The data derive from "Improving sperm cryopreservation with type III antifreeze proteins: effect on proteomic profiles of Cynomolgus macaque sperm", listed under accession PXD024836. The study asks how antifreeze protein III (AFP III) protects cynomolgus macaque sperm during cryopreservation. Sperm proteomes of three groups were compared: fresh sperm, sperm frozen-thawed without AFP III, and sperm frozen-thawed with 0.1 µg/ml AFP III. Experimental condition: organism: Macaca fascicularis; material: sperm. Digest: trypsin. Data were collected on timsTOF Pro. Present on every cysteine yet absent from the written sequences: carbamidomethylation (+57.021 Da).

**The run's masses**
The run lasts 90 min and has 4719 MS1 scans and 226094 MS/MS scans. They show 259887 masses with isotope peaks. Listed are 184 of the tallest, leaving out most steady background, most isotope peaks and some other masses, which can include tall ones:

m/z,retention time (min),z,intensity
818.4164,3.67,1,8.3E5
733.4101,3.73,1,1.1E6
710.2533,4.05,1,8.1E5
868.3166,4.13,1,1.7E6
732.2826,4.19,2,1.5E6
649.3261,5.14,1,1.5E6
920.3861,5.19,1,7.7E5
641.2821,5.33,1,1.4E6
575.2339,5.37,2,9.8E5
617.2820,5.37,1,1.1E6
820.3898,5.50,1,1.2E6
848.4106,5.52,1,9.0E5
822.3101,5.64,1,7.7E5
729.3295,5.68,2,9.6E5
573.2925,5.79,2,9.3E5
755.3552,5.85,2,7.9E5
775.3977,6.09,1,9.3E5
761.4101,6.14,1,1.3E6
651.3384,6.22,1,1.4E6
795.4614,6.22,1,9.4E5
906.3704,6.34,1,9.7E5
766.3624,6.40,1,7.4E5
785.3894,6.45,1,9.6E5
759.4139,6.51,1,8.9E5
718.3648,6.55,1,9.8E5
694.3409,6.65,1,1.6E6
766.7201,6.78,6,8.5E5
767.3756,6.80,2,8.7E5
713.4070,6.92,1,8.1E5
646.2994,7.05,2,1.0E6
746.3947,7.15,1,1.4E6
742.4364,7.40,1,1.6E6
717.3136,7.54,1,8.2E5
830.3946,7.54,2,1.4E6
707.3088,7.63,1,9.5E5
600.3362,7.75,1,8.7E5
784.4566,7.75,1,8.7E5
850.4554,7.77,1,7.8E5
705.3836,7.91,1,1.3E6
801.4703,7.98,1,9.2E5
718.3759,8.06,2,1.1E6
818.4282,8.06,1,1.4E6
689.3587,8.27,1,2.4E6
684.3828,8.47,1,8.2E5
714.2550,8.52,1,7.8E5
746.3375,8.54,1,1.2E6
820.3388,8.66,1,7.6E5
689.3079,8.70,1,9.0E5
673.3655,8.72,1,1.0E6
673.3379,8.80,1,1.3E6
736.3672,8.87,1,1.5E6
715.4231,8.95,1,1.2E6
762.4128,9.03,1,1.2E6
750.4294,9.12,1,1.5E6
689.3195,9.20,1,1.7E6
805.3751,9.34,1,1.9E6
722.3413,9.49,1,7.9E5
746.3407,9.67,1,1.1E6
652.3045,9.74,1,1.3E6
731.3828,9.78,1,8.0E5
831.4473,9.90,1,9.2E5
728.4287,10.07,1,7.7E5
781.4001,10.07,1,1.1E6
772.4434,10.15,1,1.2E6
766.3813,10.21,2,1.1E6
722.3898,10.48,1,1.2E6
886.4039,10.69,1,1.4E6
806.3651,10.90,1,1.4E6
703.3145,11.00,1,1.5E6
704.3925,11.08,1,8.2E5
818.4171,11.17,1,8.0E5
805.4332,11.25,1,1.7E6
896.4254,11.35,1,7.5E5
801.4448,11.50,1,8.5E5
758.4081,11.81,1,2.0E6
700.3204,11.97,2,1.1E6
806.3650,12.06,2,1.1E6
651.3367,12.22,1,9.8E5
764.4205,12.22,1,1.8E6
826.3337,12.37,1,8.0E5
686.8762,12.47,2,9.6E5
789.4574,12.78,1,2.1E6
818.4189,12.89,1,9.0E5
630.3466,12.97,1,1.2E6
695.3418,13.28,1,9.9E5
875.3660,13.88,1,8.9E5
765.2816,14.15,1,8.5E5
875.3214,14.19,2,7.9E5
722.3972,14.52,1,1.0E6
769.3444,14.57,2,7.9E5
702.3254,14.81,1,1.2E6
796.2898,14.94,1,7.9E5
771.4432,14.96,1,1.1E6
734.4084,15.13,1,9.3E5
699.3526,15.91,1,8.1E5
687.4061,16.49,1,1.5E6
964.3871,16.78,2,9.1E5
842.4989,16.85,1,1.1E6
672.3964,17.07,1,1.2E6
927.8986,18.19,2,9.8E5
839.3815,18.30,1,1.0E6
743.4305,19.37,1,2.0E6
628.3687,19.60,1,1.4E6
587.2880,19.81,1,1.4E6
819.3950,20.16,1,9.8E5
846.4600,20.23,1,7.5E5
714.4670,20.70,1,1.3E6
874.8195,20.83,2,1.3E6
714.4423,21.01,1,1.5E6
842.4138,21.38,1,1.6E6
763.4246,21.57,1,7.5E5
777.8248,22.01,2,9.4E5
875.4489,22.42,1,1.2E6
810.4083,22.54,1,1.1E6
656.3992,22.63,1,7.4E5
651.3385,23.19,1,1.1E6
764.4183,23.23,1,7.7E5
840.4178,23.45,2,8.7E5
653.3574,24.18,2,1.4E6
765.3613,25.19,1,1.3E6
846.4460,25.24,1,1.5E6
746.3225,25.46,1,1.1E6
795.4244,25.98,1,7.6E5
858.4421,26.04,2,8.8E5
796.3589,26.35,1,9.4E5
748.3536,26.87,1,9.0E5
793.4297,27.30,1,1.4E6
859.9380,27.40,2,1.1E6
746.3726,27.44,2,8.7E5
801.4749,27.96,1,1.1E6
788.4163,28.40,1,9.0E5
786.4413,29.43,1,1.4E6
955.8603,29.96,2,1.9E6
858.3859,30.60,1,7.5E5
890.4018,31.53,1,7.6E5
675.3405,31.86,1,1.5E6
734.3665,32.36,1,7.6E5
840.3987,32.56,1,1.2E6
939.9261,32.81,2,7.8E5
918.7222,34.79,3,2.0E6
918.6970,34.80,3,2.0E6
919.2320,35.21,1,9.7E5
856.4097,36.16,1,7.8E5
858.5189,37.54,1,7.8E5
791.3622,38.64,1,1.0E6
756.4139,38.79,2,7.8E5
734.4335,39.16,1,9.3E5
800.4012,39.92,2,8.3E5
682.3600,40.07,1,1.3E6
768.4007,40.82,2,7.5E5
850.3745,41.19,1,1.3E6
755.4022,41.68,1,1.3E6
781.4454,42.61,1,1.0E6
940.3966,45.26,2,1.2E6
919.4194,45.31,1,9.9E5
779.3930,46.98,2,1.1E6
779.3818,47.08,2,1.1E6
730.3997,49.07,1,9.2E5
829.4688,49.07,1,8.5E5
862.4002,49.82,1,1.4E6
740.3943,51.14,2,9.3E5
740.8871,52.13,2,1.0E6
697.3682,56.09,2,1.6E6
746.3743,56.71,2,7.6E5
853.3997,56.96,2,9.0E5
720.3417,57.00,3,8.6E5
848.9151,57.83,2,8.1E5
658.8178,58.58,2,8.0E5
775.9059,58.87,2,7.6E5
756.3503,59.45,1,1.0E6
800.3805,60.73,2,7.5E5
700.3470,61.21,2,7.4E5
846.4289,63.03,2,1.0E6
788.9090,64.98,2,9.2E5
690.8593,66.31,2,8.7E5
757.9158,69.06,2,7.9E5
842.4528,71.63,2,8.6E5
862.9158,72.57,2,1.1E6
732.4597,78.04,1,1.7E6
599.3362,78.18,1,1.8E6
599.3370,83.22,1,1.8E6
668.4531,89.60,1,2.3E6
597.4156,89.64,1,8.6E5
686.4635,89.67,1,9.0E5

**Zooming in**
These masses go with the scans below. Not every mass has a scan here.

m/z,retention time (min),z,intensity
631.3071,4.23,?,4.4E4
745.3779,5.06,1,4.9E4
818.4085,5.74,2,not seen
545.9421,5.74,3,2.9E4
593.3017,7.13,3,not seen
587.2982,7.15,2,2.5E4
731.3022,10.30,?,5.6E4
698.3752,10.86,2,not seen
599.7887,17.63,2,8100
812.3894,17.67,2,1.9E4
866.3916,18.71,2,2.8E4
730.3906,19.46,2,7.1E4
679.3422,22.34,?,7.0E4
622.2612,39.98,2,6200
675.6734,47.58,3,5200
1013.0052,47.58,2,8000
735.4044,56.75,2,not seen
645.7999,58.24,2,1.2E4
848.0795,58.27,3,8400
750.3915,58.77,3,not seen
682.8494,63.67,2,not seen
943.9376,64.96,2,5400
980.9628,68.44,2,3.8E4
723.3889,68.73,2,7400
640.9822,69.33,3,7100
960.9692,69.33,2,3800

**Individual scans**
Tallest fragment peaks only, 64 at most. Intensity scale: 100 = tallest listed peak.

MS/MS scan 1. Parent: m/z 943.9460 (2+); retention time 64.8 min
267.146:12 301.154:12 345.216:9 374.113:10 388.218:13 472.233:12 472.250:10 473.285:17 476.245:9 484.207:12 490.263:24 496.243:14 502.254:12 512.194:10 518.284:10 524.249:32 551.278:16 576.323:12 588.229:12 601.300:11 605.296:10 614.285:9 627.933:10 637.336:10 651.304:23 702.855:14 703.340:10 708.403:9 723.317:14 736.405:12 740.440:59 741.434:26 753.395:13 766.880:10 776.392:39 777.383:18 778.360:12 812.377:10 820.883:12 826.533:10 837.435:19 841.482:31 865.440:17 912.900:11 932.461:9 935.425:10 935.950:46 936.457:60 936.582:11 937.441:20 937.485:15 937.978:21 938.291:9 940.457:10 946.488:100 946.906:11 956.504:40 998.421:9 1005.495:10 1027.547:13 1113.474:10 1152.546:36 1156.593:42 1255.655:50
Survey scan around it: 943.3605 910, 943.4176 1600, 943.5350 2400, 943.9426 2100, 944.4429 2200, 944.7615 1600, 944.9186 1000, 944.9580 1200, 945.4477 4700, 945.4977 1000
Top candidate: FFQDISMEIPQEFQK 40%
Peak identities: 267.15 -> a2 | 551.28 -> y4 | 651.30 -> b5 | 776.39 -> y6 | 935.43 -> parent-17^2 | 998.42 -> b8

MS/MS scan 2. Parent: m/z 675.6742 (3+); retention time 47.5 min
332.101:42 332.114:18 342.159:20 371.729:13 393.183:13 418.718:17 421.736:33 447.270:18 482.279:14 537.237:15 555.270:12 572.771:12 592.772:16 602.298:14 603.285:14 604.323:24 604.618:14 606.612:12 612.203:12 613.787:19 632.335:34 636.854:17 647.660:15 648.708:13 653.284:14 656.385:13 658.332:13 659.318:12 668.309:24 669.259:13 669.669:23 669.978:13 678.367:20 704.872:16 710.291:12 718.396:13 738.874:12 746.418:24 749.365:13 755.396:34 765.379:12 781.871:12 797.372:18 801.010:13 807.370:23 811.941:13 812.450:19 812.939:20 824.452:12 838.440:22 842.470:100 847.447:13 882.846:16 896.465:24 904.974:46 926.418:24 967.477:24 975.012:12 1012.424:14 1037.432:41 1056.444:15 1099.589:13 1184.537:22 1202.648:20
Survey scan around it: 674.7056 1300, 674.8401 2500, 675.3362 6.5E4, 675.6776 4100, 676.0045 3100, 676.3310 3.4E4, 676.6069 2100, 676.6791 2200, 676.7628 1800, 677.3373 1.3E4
Top candidate: SEDAIHTATEKPLGELWK 90%
Peak identities: 421.74 -> y7^2 | 632.34 -> y5 | 653.28 -> b6 | 669.67 -> parent-18^3 | 678.37 -> y12-17^2 | 755.40 -> y13^2 | 781.87 -> b15-17^2 | 811.94 -> y14^2 | 812.45 -> y14^2 isotope | 824.45 -> y7-18 | 842.47 -> y7 | 896.47 -> y16-17^2 | 904.97 -> y16^2 | 926.42 -> b9 | 1037.43 -> b10-18

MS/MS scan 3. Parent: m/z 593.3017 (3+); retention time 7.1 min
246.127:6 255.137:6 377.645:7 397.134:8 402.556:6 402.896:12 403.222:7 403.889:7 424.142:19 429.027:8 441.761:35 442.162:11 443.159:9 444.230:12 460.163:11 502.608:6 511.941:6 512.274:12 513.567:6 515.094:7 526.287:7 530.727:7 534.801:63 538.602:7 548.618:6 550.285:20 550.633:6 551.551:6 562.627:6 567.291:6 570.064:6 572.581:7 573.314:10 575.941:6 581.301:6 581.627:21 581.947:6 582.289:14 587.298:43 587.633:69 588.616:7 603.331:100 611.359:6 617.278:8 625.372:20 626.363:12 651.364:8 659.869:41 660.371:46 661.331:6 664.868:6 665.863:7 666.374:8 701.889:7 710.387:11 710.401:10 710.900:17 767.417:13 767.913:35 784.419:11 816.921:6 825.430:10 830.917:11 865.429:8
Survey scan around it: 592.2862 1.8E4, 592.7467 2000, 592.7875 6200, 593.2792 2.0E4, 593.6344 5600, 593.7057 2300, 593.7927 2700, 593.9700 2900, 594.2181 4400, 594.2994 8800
Top candidate: EDNTIHWTRPQKPR 99%
Peak identities: 441.76 -> y7^2 | 444.23 -> internal WTR | 460.16 -> b4 | 526.29 -> y8-17^2 | 534.80 -> y8^2 | 550.29 -> y13^3 | 587.30 -> parent-18^3 | 587.63 -> parent-17^3 | 603.33 -> y9^2 | 617.28 -> b10-17^2 | 625.37 -> y5 | 651.36 -> y10-17^2 | 659.87 -> y10^2 | 660.37 -> y10^2 isotope | 710.40 -> y11^2 | 710.90 -> y11^2 isotope | 767.42 -> y12^2

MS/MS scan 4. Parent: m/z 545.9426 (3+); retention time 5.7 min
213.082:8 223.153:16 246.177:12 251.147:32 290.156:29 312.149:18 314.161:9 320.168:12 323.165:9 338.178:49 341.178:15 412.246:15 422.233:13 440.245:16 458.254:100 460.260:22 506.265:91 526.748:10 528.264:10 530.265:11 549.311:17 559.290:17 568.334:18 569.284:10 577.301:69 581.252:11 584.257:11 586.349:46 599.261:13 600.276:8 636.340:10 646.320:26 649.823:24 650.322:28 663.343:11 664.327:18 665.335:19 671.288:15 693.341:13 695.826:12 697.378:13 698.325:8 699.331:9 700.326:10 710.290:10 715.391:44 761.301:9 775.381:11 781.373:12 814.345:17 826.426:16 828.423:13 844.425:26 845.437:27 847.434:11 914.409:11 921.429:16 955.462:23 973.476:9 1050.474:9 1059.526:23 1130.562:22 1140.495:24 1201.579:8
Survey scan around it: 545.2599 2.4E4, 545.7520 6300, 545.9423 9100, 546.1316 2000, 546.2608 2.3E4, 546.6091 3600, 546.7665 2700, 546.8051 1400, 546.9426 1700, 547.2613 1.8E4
Top candidate: HLSPAASQEEKPDVK 99%
Peak identities: 213.08 -> internal PD | 223.15 -> a2 | 246.18 -> y2 | 251.15 -> b2 | 320.17 -> b3-18 | 338.18 -> b3 | 341.18 -> internal KPD | 440.25 -> y4-18 | 458.25 -> y4 | 506.27 -> b5 | 530.27 -> y9^2 | 549.31 -> a6 | 559.29 -> b6-18 | 568.33 -> y5-18 | 577.30 -> b6 | 584.26 -> internal PAASQE | 586.35 -> y5 | 636.34 -> a7 | 646.32 -> b7-18 | 649.82 -> y12^2 | 650.32 -> y12^2 isotope | 664.33 -> b7 | 693.34 -> y13^2 | 695.83 -> b13^2 | 697.38 -> y6-18 | 715.39 -> y6 | 826.43 -> y7-18 | 844.43 -> y7 | 921.43 -> b9 | 955.46 -> y8-17 | 1050.47 -> b10 | 1059.53 -> y9 | 1130.56 -> y10 | 1201.58 -> y11

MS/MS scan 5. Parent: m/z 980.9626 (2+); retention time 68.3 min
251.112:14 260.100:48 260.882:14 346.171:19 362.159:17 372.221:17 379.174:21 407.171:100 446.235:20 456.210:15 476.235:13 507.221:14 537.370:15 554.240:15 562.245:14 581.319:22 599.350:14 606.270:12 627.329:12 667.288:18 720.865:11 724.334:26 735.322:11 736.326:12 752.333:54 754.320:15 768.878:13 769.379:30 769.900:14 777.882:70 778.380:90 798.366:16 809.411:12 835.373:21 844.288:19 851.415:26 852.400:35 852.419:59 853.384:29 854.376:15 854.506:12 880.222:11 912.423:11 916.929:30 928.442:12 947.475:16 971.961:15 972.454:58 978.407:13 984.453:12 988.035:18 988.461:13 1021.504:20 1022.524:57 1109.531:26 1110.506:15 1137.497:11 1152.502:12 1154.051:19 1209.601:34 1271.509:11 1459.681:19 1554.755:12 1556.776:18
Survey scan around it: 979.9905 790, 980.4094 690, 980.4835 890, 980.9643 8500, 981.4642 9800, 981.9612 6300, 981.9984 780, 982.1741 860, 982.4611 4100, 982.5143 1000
Top candidate: GAMFPTFTSPDDLYTGIK 90%
Peak identities: 260.10 -> b3 | 346.17 -> internal FPT | 379.17 -> a4 | 407.17 -> b4 | 581.32 -> y5 | 752.33 -> b7 | 768.88 -> y14-18^2 | 769.38 -> y14-17^2 | 777.88 -> y14^2 | 778.38 -> y14^2 isotope | 835.37 -> b8-18 | 851.42 -> y15^2 | 853.38 -> b8 | 916.93 -> y16^2 | 971.96 -> parent-18^2 | 972.45 -> parent-17^2 | 1021.50 -> y9 | 1152.50 -> b11 | 1209.60 -> y11 | 1554.76 -> y14

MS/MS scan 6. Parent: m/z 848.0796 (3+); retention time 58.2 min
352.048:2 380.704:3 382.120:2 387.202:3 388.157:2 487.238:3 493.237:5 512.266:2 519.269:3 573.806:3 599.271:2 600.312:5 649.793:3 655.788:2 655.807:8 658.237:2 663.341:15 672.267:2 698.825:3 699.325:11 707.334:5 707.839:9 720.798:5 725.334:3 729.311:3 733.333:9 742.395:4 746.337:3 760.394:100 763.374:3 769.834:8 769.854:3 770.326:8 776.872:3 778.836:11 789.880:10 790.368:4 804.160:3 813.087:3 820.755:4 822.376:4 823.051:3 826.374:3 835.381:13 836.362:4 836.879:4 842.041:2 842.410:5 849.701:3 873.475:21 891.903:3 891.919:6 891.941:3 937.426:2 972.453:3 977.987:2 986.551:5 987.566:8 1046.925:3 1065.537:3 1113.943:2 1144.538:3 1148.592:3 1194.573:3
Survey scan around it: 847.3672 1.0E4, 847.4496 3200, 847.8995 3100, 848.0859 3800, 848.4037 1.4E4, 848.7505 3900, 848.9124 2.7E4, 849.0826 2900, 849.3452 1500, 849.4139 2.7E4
Top candidate: VGVCALHGGTLEDSCLLPGLAMSGK 90%
Peak identities: 380.70 -> y8^2 | 387.20 -> internal CLL | 388.16 -> internal GVCA | 493.24 -> y5 | 573.81 -> y11^2 | 600.31 -> b6 | 663.34 -> y7 | 698.83 -> b14^2 | 760.39 -> y8 | 769.83 -> b15-18^2 | 778.84 -> b15^2 | 826.37 -> b16-18^2 | 835.38 -> b16^2 | 842.41 -> parent-17^3 | 873.48 -> y9 | 891.92 -> b17^2 | 986.55 -> y10 | 1065.54 -> b11 | 1194.57 -> b12

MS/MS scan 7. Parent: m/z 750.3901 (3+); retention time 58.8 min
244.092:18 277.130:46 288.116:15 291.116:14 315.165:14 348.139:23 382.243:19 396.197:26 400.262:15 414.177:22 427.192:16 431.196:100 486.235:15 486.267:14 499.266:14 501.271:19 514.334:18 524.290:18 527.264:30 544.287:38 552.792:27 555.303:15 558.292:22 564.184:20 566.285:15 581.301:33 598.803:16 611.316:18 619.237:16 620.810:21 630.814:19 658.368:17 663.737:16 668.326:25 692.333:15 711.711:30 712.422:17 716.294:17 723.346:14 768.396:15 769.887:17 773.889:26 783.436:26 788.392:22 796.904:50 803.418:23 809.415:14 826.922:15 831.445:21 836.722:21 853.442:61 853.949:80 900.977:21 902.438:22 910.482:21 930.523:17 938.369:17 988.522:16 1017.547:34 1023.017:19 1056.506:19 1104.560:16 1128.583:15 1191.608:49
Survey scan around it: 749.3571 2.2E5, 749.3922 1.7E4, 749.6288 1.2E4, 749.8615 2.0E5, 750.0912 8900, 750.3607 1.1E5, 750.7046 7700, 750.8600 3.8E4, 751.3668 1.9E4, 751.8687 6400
Top candidate: VCK[Carbamyl]ILGSGISSSSVLHGMVFK 70%; else [Carbamyl]-VCKILGSGISSSSVLHGMVFK 20%
Peak identities (best match): 315.17 -> internal LGSG | 414.18 -> b3-17 | 431.20 -> b3 | 486.27 -> b9^2 | 524.29 -> y4 | 527.26 -> b4-17 | 544.29 -> b4 | 552.79 -> y10^2 | 581.30 -> y5 | 630.81 -> y12-18^2 | 768.40 -> y15^2 | 788.39 -> y16-17^2 | 796.90 -> y16^2 | 831.45 -> y7 | 853.44 -> y17^2 | 853.95 -> y17^2 isotope | 900.98 -> y18-18^2 | 930.52 -> y8 | 1017.55 -> y9 | 1191.61 -> y11

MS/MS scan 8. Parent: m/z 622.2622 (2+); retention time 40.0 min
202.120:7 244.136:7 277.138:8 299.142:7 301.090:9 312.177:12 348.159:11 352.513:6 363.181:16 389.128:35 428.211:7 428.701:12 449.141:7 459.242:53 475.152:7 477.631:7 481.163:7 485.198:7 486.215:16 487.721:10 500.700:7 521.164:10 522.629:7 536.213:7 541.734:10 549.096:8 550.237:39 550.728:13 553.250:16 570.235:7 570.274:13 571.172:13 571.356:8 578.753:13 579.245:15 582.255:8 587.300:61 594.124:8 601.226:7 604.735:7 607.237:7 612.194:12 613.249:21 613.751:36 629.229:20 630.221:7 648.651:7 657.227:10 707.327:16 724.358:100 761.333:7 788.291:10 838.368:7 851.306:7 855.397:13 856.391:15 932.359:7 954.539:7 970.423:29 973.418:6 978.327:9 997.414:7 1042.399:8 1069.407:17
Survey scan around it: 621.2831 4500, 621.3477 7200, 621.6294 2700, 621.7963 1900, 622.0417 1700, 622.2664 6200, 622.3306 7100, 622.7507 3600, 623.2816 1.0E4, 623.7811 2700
Top candidate: SGEDMHQFHR 99%
Peak identities: 312.18 -> y2 | 389.13 -> b4 | 459.24 -> y3 | 550.24 -> y8^2 | 570.24 -> y9-17^2 | 570.27 -> y4-17 | 587.30 -> y4 | 613.75 -> parent-17^2 | 629.23 -> a6 | 657.23 -> b6 | 707.33 -> y5-17 | 724.36 -> y5 | 838.37 -> y6-17 | 855.40 -> y6 | 932.36 -> b8 | 970.42 -> y7 | 1069.41 -> b9

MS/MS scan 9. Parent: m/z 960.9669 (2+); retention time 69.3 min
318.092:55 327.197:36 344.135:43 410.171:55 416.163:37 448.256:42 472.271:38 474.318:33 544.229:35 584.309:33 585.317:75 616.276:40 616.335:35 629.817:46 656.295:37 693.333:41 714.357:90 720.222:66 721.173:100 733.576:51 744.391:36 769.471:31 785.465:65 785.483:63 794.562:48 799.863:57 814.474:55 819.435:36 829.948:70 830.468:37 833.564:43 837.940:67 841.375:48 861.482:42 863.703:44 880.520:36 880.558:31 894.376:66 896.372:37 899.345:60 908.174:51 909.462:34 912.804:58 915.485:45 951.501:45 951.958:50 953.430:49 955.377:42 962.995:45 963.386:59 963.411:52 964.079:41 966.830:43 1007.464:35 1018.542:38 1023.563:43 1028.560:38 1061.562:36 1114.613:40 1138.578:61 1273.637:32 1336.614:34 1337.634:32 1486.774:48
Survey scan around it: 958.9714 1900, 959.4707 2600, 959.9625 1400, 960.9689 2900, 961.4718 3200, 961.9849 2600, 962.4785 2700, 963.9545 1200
Top candidate: KIDDIETVINMLCNSR 60%
Peak identities: 585.32 -> b5 | 714.36 -> b6 | 894.38 -> y7 | 951.96 -> parent-18^2 | 1007.46 -> y8 | 1336.61 -> y11

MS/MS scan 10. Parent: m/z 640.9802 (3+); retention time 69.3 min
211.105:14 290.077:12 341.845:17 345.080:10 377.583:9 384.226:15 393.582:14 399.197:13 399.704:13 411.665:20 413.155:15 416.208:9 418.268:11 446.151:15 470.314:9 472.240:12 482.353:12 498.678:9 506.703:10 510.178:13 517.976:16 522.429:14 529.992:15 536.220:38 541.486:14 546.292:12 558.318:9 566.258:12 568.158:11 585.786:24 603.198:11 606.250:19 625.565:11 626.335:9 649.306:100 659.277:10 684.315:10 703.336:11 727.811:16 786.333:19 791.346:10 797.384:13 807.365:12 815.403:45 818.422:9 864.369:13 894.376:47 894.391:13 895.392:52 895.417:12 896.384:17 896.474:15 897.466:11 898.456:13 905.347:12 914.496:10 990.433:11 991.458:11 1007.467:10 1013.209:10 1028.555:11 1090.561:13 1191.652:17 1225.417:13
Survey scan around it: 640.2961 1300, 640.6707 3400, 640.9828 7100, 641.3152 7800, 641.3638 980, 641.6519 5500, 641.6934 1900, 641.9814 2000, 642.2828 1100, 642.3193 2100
Top candidate: KIDDIETVINMLCNSR 85%
Peak identities: 399.70 -> b7-17^2 | 472.24 -> b4 | 536.22 -> y4 | 649.31 -> y5 | 815.40 -> b7 | 894.39 -> y7 | 896.47 -> b8-18 | 897.47 -> b8-17 | 914.50 -> b8 | 990.43 -> y8-17 | 1007.47 -> y8

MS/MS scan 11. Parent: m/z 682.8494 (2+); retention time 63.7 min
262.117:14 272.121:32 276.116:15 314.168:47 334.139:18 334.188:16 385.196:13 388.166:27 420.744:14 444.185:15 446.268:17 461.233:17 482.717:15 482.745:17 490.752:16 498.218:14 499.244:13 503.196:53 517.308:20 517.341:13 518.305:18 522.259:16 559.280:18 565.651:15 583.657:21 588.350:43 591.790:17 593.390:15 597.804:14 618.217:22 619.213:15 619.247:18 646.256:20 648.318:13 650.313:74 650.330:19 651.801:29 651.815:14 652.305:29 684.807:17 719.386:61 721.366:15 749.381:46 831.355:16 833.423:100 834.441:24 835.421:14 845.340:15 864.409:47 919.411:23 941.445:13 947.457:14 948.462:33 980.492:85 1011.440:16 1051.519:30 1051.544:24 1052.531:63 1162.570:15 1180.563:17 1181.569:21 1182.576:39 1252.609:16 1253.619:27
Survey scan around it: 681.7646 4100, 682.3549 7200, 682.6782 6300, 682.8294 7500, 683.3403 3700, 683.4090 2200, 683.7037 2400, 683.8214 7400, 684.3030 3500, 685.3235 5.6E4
Top candidate: IAEAFNMAALWK 99%
Peak identities: 272.12 -> internal AEA | 314.17 -> b3 | 446.27 -> y3 | 490.75 -> y8^2 | 517.31 -> y4 | 588.35 -> y5 | 719.39 -> y6 | 831.36 -> b8-17 | 833.42 -> y7 | 919.41 -> b9 | 980.49 -> y8 | 1051.54 -> y9 | 1162.57 -> y10-18 | 1180.56 -> y10 | 1181.57 -> y10 isotope

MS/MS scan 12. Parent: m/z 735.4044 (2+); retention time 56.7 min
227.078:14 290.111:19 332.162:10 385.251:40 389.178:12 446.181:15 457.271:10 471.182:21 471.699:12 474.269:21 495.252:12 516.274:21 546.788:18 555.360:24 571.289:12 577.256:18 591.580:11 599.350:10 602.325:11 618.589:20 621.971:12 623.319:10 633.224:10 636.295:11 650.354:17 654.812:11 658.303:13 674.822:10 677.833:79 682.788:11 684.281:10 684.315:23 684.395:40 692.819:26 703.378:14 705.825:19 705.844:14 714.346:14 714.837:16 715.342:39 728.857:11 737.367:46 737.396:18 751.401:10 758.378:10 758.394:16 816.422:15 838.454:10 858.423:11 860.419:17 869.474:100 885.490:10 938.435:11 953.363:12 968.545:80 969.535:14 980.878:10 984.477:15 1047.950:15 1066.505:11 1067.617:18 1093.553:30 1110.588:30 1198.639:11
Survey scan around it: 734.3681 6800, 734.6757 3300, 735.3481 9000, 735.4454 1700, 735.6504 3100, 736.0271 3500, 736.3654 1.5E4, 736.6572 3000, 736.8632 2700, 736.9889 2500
Top candidate: IGTMVVNAEGIPIR 99%
Peak identities: 332.16 -> internal TMV | 385.25 -> y3 | 555.36 -> y5 | 650.35 -> y12^2 | 684.40 -> y6 | 869.47 -> y8 | 968.55 -> y9 | 1067.62 -> y10 | 1198.64 -> y11

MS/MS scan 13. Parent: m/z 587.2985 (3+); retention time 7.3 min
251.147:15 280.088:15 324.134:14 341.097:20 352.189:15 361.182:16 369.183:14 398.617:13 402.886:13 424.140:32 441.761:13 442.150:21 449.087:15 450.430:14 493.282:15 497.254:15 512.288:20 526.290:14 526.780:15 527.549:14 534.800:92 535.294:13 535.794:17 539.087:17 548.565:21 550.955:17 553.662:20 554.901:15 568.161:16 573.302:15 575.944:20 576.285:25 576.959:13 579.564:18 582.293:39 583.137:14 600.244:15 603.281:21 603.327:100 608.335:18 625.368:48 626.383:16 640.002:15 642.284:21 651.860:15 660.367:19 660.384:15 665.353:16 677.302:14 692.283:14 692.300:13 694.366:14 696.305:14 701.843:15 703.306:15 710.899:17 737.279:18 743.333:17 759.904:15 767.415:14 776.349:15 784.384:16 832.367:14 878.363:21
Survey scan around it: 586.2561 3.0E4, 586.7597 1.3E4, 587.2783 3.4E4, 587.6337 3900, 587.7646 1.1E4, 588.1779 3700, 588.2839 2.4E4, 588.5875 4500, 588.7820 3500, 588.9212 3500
Top candidate: [Glu->pyro-Glu]-EDNTIHWTRPQKPR 40%
Peak identities: 424.14 -> b4-18 | 441.76 -> y7^2 | 442.15 -> b4 | 526.29 -> y8-17^2 | 534.80 -> y8^2 | 603.33 -> y9^2 | 608.34 -> y5-17 | 625.37 -> y5 | 692.30 -> b6 | 767.42 -> y12^2 | 784.38 -> b13-18^2 | 878.36 -> b7

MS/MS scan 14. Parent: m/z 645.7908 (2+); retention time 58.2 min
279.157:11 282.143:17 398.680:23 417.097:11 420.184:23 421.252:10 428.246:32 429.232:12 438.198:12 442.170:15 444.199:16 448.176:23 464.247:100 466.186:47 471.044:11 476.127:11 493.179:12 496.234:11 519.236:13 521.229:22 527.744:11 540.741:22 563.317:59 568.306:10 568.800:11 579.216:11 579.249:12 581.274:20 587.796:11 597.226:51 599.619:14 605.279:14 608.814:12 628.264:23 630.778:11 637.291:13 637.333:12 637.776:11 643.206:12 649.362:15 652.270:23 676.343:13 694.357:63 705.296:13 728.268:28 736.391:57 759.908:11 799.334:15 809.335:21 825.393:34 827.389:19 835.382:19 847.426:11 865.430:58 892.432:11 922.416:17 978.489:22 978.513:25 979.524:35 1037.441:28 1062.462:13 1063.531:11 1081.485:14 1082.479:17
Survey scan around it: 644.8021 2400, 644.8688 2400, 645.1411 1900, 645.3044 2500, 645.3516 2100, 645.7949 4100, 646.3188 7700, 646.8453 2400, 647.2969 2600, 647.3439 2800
Top candidate: not identified

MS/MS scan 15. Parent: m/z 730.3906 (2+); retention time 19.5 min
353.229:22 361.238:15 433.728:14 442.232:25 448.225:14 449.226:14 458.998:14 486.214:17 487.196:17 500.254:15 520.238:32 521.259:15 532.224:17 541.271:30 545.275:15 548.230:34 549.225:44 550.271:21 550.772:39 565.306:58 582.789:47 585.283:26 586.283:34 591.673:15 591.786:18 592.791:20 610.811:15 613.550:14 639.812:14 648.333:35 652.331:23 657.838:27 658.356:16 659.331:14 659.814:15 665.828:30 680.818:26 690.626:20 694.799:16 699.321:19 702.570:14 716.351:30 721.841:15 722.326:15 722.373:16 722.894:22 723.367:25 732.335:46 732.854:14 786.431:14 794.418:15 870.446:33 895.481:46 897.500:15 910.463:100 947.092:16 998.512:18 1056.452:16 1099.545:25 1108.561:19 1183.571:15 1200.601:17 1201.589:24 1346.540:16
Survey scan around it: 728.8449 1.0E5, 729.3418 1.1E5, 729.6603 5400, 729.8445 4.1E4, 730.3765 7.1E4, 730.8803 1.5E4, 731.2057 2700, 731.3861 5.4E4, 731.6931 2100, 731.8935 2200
Top candidate: VPRPDTGFQTTIK 99%
Peak identities: 353.23 -> b3 | 361.24 -> y3 | 541.27 -> b10-18^2 | 545.28 -> y10-18^2 | 550.27 -> b10^2 | 565.31 -> b5 | 591.79 -> b11-18^2 | 648.33 -> b6-18 | 723.37 -> b7 | 870.45 -> b8 | 895.48 -> y8 | 998.51 -> b9 | 1099.55 -> b10 | 1183.57 -> b11-17 | 1200.60 -> b11

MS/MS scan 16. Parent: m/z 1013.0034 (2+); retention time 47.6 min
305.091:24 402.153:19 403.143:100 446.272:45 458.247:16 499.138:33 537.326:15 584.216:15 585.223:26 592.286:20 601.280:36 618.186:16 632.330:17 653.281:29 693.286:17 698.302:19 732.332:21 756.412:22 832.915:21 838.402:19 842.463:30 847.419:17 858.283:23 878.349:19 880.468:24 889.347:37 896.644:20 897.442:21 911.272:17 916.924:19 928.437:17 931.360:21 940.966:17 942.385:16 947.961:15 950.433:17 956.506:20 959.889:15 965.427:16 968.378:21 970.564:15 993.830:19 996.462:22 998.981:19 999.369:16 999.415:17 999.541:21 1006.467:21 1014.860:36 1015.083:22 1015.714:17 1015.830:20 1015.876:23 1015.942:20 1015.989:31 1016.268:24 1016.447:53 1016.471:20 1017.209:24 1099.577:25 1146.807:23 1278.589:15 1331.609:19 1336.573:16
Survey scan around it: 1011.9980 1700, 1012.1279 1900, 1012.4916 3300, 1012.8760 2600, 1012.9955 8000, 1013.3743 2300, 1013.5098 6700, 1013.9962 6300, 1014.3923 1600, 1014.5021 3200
Top candidate: no reliable match

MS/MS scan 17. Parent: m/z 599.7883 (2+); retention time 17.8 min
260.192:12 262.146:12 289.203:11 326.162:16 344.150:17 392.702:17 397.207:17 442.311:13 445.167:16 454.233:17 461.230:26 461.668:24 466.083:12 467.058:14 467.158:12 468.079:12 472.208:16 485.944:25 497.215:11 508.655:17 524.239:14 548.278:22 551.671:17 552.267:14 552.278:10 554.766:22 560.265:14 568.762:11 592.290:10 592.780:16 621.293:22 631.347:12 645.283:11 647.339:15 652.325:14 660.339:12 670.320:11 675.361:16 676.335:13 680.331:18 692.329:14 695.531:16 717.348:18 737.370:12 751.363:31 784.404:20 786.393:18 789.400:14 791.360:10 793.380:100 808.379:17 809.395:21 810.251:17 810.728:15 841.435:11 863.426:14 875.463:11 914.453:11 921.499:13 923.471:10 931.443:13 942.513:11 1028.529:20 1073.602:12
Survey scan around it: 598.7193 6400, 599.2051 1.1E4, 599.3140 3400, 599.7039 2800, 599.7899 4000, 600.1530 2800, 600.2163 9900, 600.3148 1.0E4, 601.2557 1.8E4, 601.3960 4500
Top candidate: NYKTAPFDSR 75%
Peak identities: 524.24 -> y4 | 621.29 -> y5 | 692.33 -> y6 | 793.38 -> y7

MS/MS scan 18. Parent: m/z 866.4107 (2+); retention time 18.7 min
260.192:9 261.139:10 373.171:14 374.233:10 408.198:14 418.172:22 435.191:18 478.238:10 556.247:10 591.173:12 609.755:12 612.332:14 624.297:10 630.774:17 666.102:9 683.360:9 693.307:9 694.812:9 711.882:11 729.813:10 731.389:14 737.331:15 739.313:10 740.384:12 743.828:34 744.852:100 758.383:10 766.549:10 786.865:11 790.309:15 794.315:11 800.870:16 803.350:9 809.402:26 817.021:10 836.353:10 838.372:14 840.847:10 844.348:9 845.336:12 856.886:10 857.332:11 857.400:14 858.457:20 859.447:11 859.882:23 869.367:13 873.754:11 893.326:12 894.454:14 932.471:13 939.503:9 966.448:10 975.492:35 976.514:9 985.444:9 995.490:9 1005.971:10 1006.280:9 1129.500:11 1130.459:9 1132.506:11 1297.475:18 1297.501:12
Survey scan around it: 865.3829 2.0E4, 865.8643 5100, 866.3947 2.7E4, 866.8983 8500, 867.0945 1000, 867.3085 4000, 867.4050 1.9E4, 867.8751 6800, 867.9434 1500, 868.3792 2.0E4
Top candidate: DKPHMQTYEIDLNK 80%
Peak identities: 374.23 -> y3 | 478.24 -> b4 | 731.39 -> y6 | 737.33 -> b6 | 744.85 -> y12^2 | 838.37 -> b7 | 857.40 -> parent-18^2 | 894.45 -> y7 | 995.49 -> y8 | 1130.46 -> b9

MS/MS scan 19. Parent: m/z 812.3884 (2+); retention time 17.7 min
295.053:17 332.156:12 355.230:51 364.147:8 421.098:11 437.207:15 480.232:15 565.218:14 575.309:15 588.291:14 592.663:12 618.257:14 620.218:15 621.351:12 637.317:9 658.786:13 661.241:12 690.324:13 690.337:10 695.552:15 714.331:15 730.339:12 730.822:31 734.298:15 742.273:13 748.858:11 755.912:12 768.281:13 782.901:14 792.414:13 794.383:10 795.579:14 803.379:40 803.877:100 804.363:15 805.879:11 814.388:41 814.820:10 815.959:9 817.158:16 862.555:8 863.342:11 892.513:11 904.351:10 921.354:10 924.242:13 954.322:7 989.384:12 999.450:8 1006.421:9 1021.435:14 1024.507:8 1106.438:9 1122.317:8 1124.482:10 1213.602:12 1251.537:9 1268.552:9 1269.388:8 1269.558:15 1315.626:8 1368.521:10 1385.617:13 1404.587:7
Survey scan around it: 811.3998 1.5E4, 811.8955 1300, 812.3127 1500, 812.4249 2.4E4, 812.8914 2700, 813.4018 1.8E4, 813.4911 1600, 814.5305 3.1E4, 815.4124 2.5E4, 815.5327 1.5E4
Top candidate: QLIFTTDDN[Deamidated]GKENK 45%
Peak identities: 355.23 -> b3 | 575.31 -> y5 | 690.34 -> y6 | 730.34 -> b13-18^2 | 730.82 -> b13-17^2 | 803.38 -> parent-18^2 | 803.88 -> parent-17^2 | 1021.44 -> y9 | 1251.54 -> y11-18 | 1269.56 -> y11

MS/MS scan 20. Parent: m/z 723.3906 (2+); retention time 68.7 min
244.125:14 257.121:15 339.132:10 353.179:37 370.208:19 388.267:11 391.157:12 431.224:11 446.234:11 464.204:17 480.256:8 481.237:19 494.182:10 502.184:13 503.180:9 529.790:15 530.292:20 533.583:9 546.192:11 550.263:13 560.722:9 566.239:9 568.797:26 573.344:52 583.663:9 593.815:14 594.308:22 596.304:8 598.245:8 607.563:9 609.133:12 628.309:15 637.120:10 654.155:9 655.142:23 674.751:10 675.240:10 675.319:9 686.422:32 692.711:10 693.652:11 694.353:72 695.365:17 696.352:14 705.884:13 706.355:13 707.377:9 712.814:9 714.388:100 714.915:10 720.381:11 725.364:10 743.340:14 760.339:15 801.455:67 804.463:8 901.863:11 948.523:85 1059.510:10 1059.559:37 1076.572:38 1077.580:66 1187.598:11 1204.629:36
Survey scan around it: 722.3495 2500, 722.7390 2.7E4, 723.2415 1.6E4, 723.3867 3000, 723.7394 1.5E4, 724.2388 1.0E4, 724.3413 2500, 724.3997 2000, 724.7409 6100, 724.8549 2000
Top candidate: QLQQFDLWVLR 99%
Peak identities: 257.12 -> internal QQ | 353.18 -> b3-17 | 370.21 -> b3 | 391.16 -> internal QFD | 480.26 -> b4-18 | 481.24 -> b4-17 | 529.79 -> y8-18^2 | 530.29 -> y8-17^2 | 573.34 -> y4 | 593.82 -> y9-18^2 | 594.31 -> y9-17^2 | 628.31 -> b5-17 | 686.42 -> y5 | 714.39 -> parent-18^2 | 743.34 -> b6-17 | 760.34 -> b6 | 801.46 -> y6 | 948.52 -> y7 | 1059.51 -> b8 | 1059.56 -> y8-17 | 1076.57 -> y8 | 1187.60 -> y9-17 | 1204.63 -> y9

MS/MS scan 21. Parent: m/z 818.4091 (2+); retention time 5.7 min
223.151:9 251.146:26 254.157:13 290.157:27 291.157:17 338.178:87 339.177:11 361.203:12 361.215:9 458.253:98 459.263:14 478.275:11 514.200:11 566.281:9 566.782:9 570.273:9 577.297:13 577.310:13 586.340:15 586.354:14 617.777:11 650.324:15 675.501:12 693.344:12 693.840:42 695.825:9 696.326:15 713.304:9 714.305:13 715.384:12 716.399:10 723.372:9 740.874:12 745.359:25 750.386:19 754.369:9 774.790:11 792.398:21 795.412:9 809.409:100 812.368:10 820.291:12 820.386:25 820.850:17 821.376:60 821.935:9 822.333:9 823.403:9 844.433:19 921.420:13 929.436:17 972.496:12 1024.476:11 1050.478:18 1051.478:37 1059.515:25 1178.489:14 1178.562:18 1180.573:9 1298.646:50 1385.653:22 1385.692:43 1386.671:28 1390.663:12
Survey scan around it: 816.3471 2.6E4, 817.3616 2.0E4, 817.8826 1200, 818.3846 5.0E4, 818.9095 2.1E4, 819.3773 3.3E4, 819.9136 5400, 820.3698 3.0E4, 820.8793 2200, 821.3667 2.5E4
The same neutral mass as scan 4, in a different charge state and at about the same time. The peaks in common include that scan's b10, b13^2, y4, y5, y6, y7, y9 and y13^2.
Top candidate: HLSPAASQEEKPDVK 99%
Peak identities: 223.15 -> a2 | 251.15 -> b2 | 338.18 -> b3 | 361.20 -> y3 | 458.25 -> y4 | 577.31 -> b6 | 586.35 -> y5 | 693.34 -> y13^2 | 695.83 -> b13^2 | 715.38 -> y6 | 740.87 -> y14-18^2 | 745.36 -> b14^2 | 792.40 -> b8 | 809.41 -> parent-18^2 | 844.43 -> y7 | 921.42 -> b9 | 972.50 -> y8 | 1050.48 -> b10 | 1059.52 -> y9 | 1178.56 -> b11 | 1298.65 -> y12 | 1385.69 -> y13 | 1390.66 -> b13

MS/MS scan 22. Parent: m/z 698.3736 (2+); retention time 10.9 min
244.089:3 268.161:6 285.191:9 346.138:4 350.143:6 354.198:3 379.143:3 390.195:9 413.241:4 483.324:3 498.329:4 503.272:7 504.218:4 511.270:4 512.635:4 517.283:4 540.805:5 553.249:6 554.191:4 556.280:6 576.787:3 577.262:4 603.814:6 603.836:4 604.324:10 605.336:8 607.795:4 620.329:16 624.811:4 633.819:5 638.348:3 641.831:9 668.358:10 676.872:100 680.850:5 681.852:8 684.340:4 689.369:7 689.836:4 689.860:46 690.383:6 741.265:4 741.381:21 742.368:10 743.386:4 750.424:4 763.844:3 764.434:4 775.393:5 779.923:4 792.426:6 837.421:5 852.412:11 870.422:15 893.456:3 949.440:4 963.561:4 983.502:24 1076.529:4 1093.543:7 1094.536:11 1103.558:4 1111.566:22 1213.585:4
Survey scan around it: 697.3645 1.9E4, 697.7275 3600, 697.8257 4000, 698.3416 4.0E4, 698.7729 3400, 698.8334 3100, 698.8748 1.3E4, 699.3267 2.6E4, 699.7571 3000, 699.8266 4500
Top candidate: LK[Carbamyl]QIEHTLNEK 80%; else [Carbamyl]-LKQIEHTLNEK 5%
Peak identities (best match): 244.09 -> internal NE | 268.16 -> b2-17 | 285.19 -> b2 | 390.20 -> y3 | 413.24 -> b3 | 503.27 -> y4 | 556.28 -> y9^2 | 604.32 -> y5 | 638.35 -> b5-17 | 641.83 -> y10^2 | 689.37 -> parent-18^2 | 689.86 -> parent-17^2 | 741.38 -> y6 | 764.43 -> a6 | 775.39 -> b6-17 | 792.43 -> b6 | 852.41 -> y7-18 | 870.42 -> y7 | 983.50 -> y8 | 1093.54 -> y9-18 | 1094.54 -> y9-17 | 1103.56 -> b9-17 | 1111.57 -> y9

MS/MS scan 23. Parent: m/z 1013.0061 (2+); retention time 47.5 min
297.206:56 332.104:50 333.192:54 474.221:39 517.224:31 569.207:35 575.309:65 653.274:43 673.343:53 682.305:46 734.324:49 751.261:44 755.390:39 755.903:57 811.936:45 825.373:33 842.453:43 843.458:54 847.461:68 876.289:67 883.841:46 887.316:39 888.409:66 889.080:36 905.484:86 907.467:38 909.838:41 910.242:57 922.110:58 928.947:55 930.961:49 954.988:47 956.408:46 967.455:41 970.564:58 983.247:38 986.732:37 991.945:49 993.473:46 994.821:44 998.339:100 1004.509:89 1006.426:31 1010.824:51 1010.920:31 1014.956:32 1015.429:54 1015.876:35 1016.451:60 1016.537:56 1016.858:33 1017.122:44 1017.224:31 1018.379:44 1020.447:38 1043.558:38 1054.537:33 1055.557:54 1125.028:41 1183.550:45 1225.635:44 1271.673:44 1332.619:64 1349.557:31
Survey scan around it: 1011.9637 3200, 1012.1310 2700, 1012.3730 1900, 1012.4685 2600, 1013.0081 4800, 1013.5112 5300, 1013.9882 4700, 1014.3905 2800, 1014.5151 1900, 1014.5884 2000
Top candidate: SEDAIHTATEKPLGELWK 50%
Peak identities: 332.10 -> b3 | 333.19 -> y2 | 575.31 -> y4 | 653.27 -> b6 | 755.39 -> y13^2 | 811.94 -> y14^2 | 825.37 -> b8 | 847.46 -> y15^2 | 930.96 -> b17-18^2 | 970.56 -> y8 | 1004.51 -> parent-17^2 | 1183.55 -> b11 | 1271.67 -> y11

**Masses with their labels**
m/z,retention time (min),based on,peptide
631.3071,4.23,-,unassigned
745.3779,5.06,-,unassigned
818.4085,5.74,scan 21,HLSPAASQEEKPDVK
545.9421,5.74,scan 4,HLSPAASQEEKPDVK
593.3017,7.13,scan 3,EDNTIHWTRPQKPR
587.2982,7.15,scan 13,[Glu->pyro-Glu]-EDNTIHWTRPQKPR (only a guess)
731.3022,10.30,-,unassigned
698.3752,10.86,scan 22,LK[Carbamyl]QIEHTLNEK (site uncertain)
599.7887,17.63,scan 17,NYKTAPFDSR (uncertain)
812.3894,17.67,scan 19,QLIFTTDDN[Deamidated]GKENK (only a guess)
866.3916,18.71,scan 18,DKPHMQTYEIDLNK (uncertain)
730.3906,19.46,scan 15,VPRPDTGFQTTIK
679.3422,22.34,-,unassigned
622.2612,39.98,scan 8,SGEDMHQFHR
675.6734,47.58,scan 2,SEDAIHTATEKPLGELWK
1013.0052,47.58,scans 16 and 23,SEDAIHTATEKPLGELWK (only a guess)
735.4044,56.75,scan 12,IGTMVVNAEGIPIR
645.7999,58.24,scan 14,unassigned
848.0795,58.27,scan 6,VGVCALHGGTLEDSCLLPGLAMSGK
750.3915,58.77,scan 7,VCK[Carbamyl]ILGSGISSSSVLHGMVFK (site uncertain)
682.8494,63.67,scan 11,IAEAFNMAALWK
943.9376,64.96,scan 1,FFQDISMEIPQEFQK (only a guess)
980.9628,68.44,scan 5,GAMFPTFTSPDDLYTGIK
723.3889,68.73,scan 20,QLQQFDLWVLR
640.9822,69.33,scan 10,KIDDIETVINMLCNSR
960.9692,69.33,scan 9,KIDDIETVINMLCNSR (uncertain)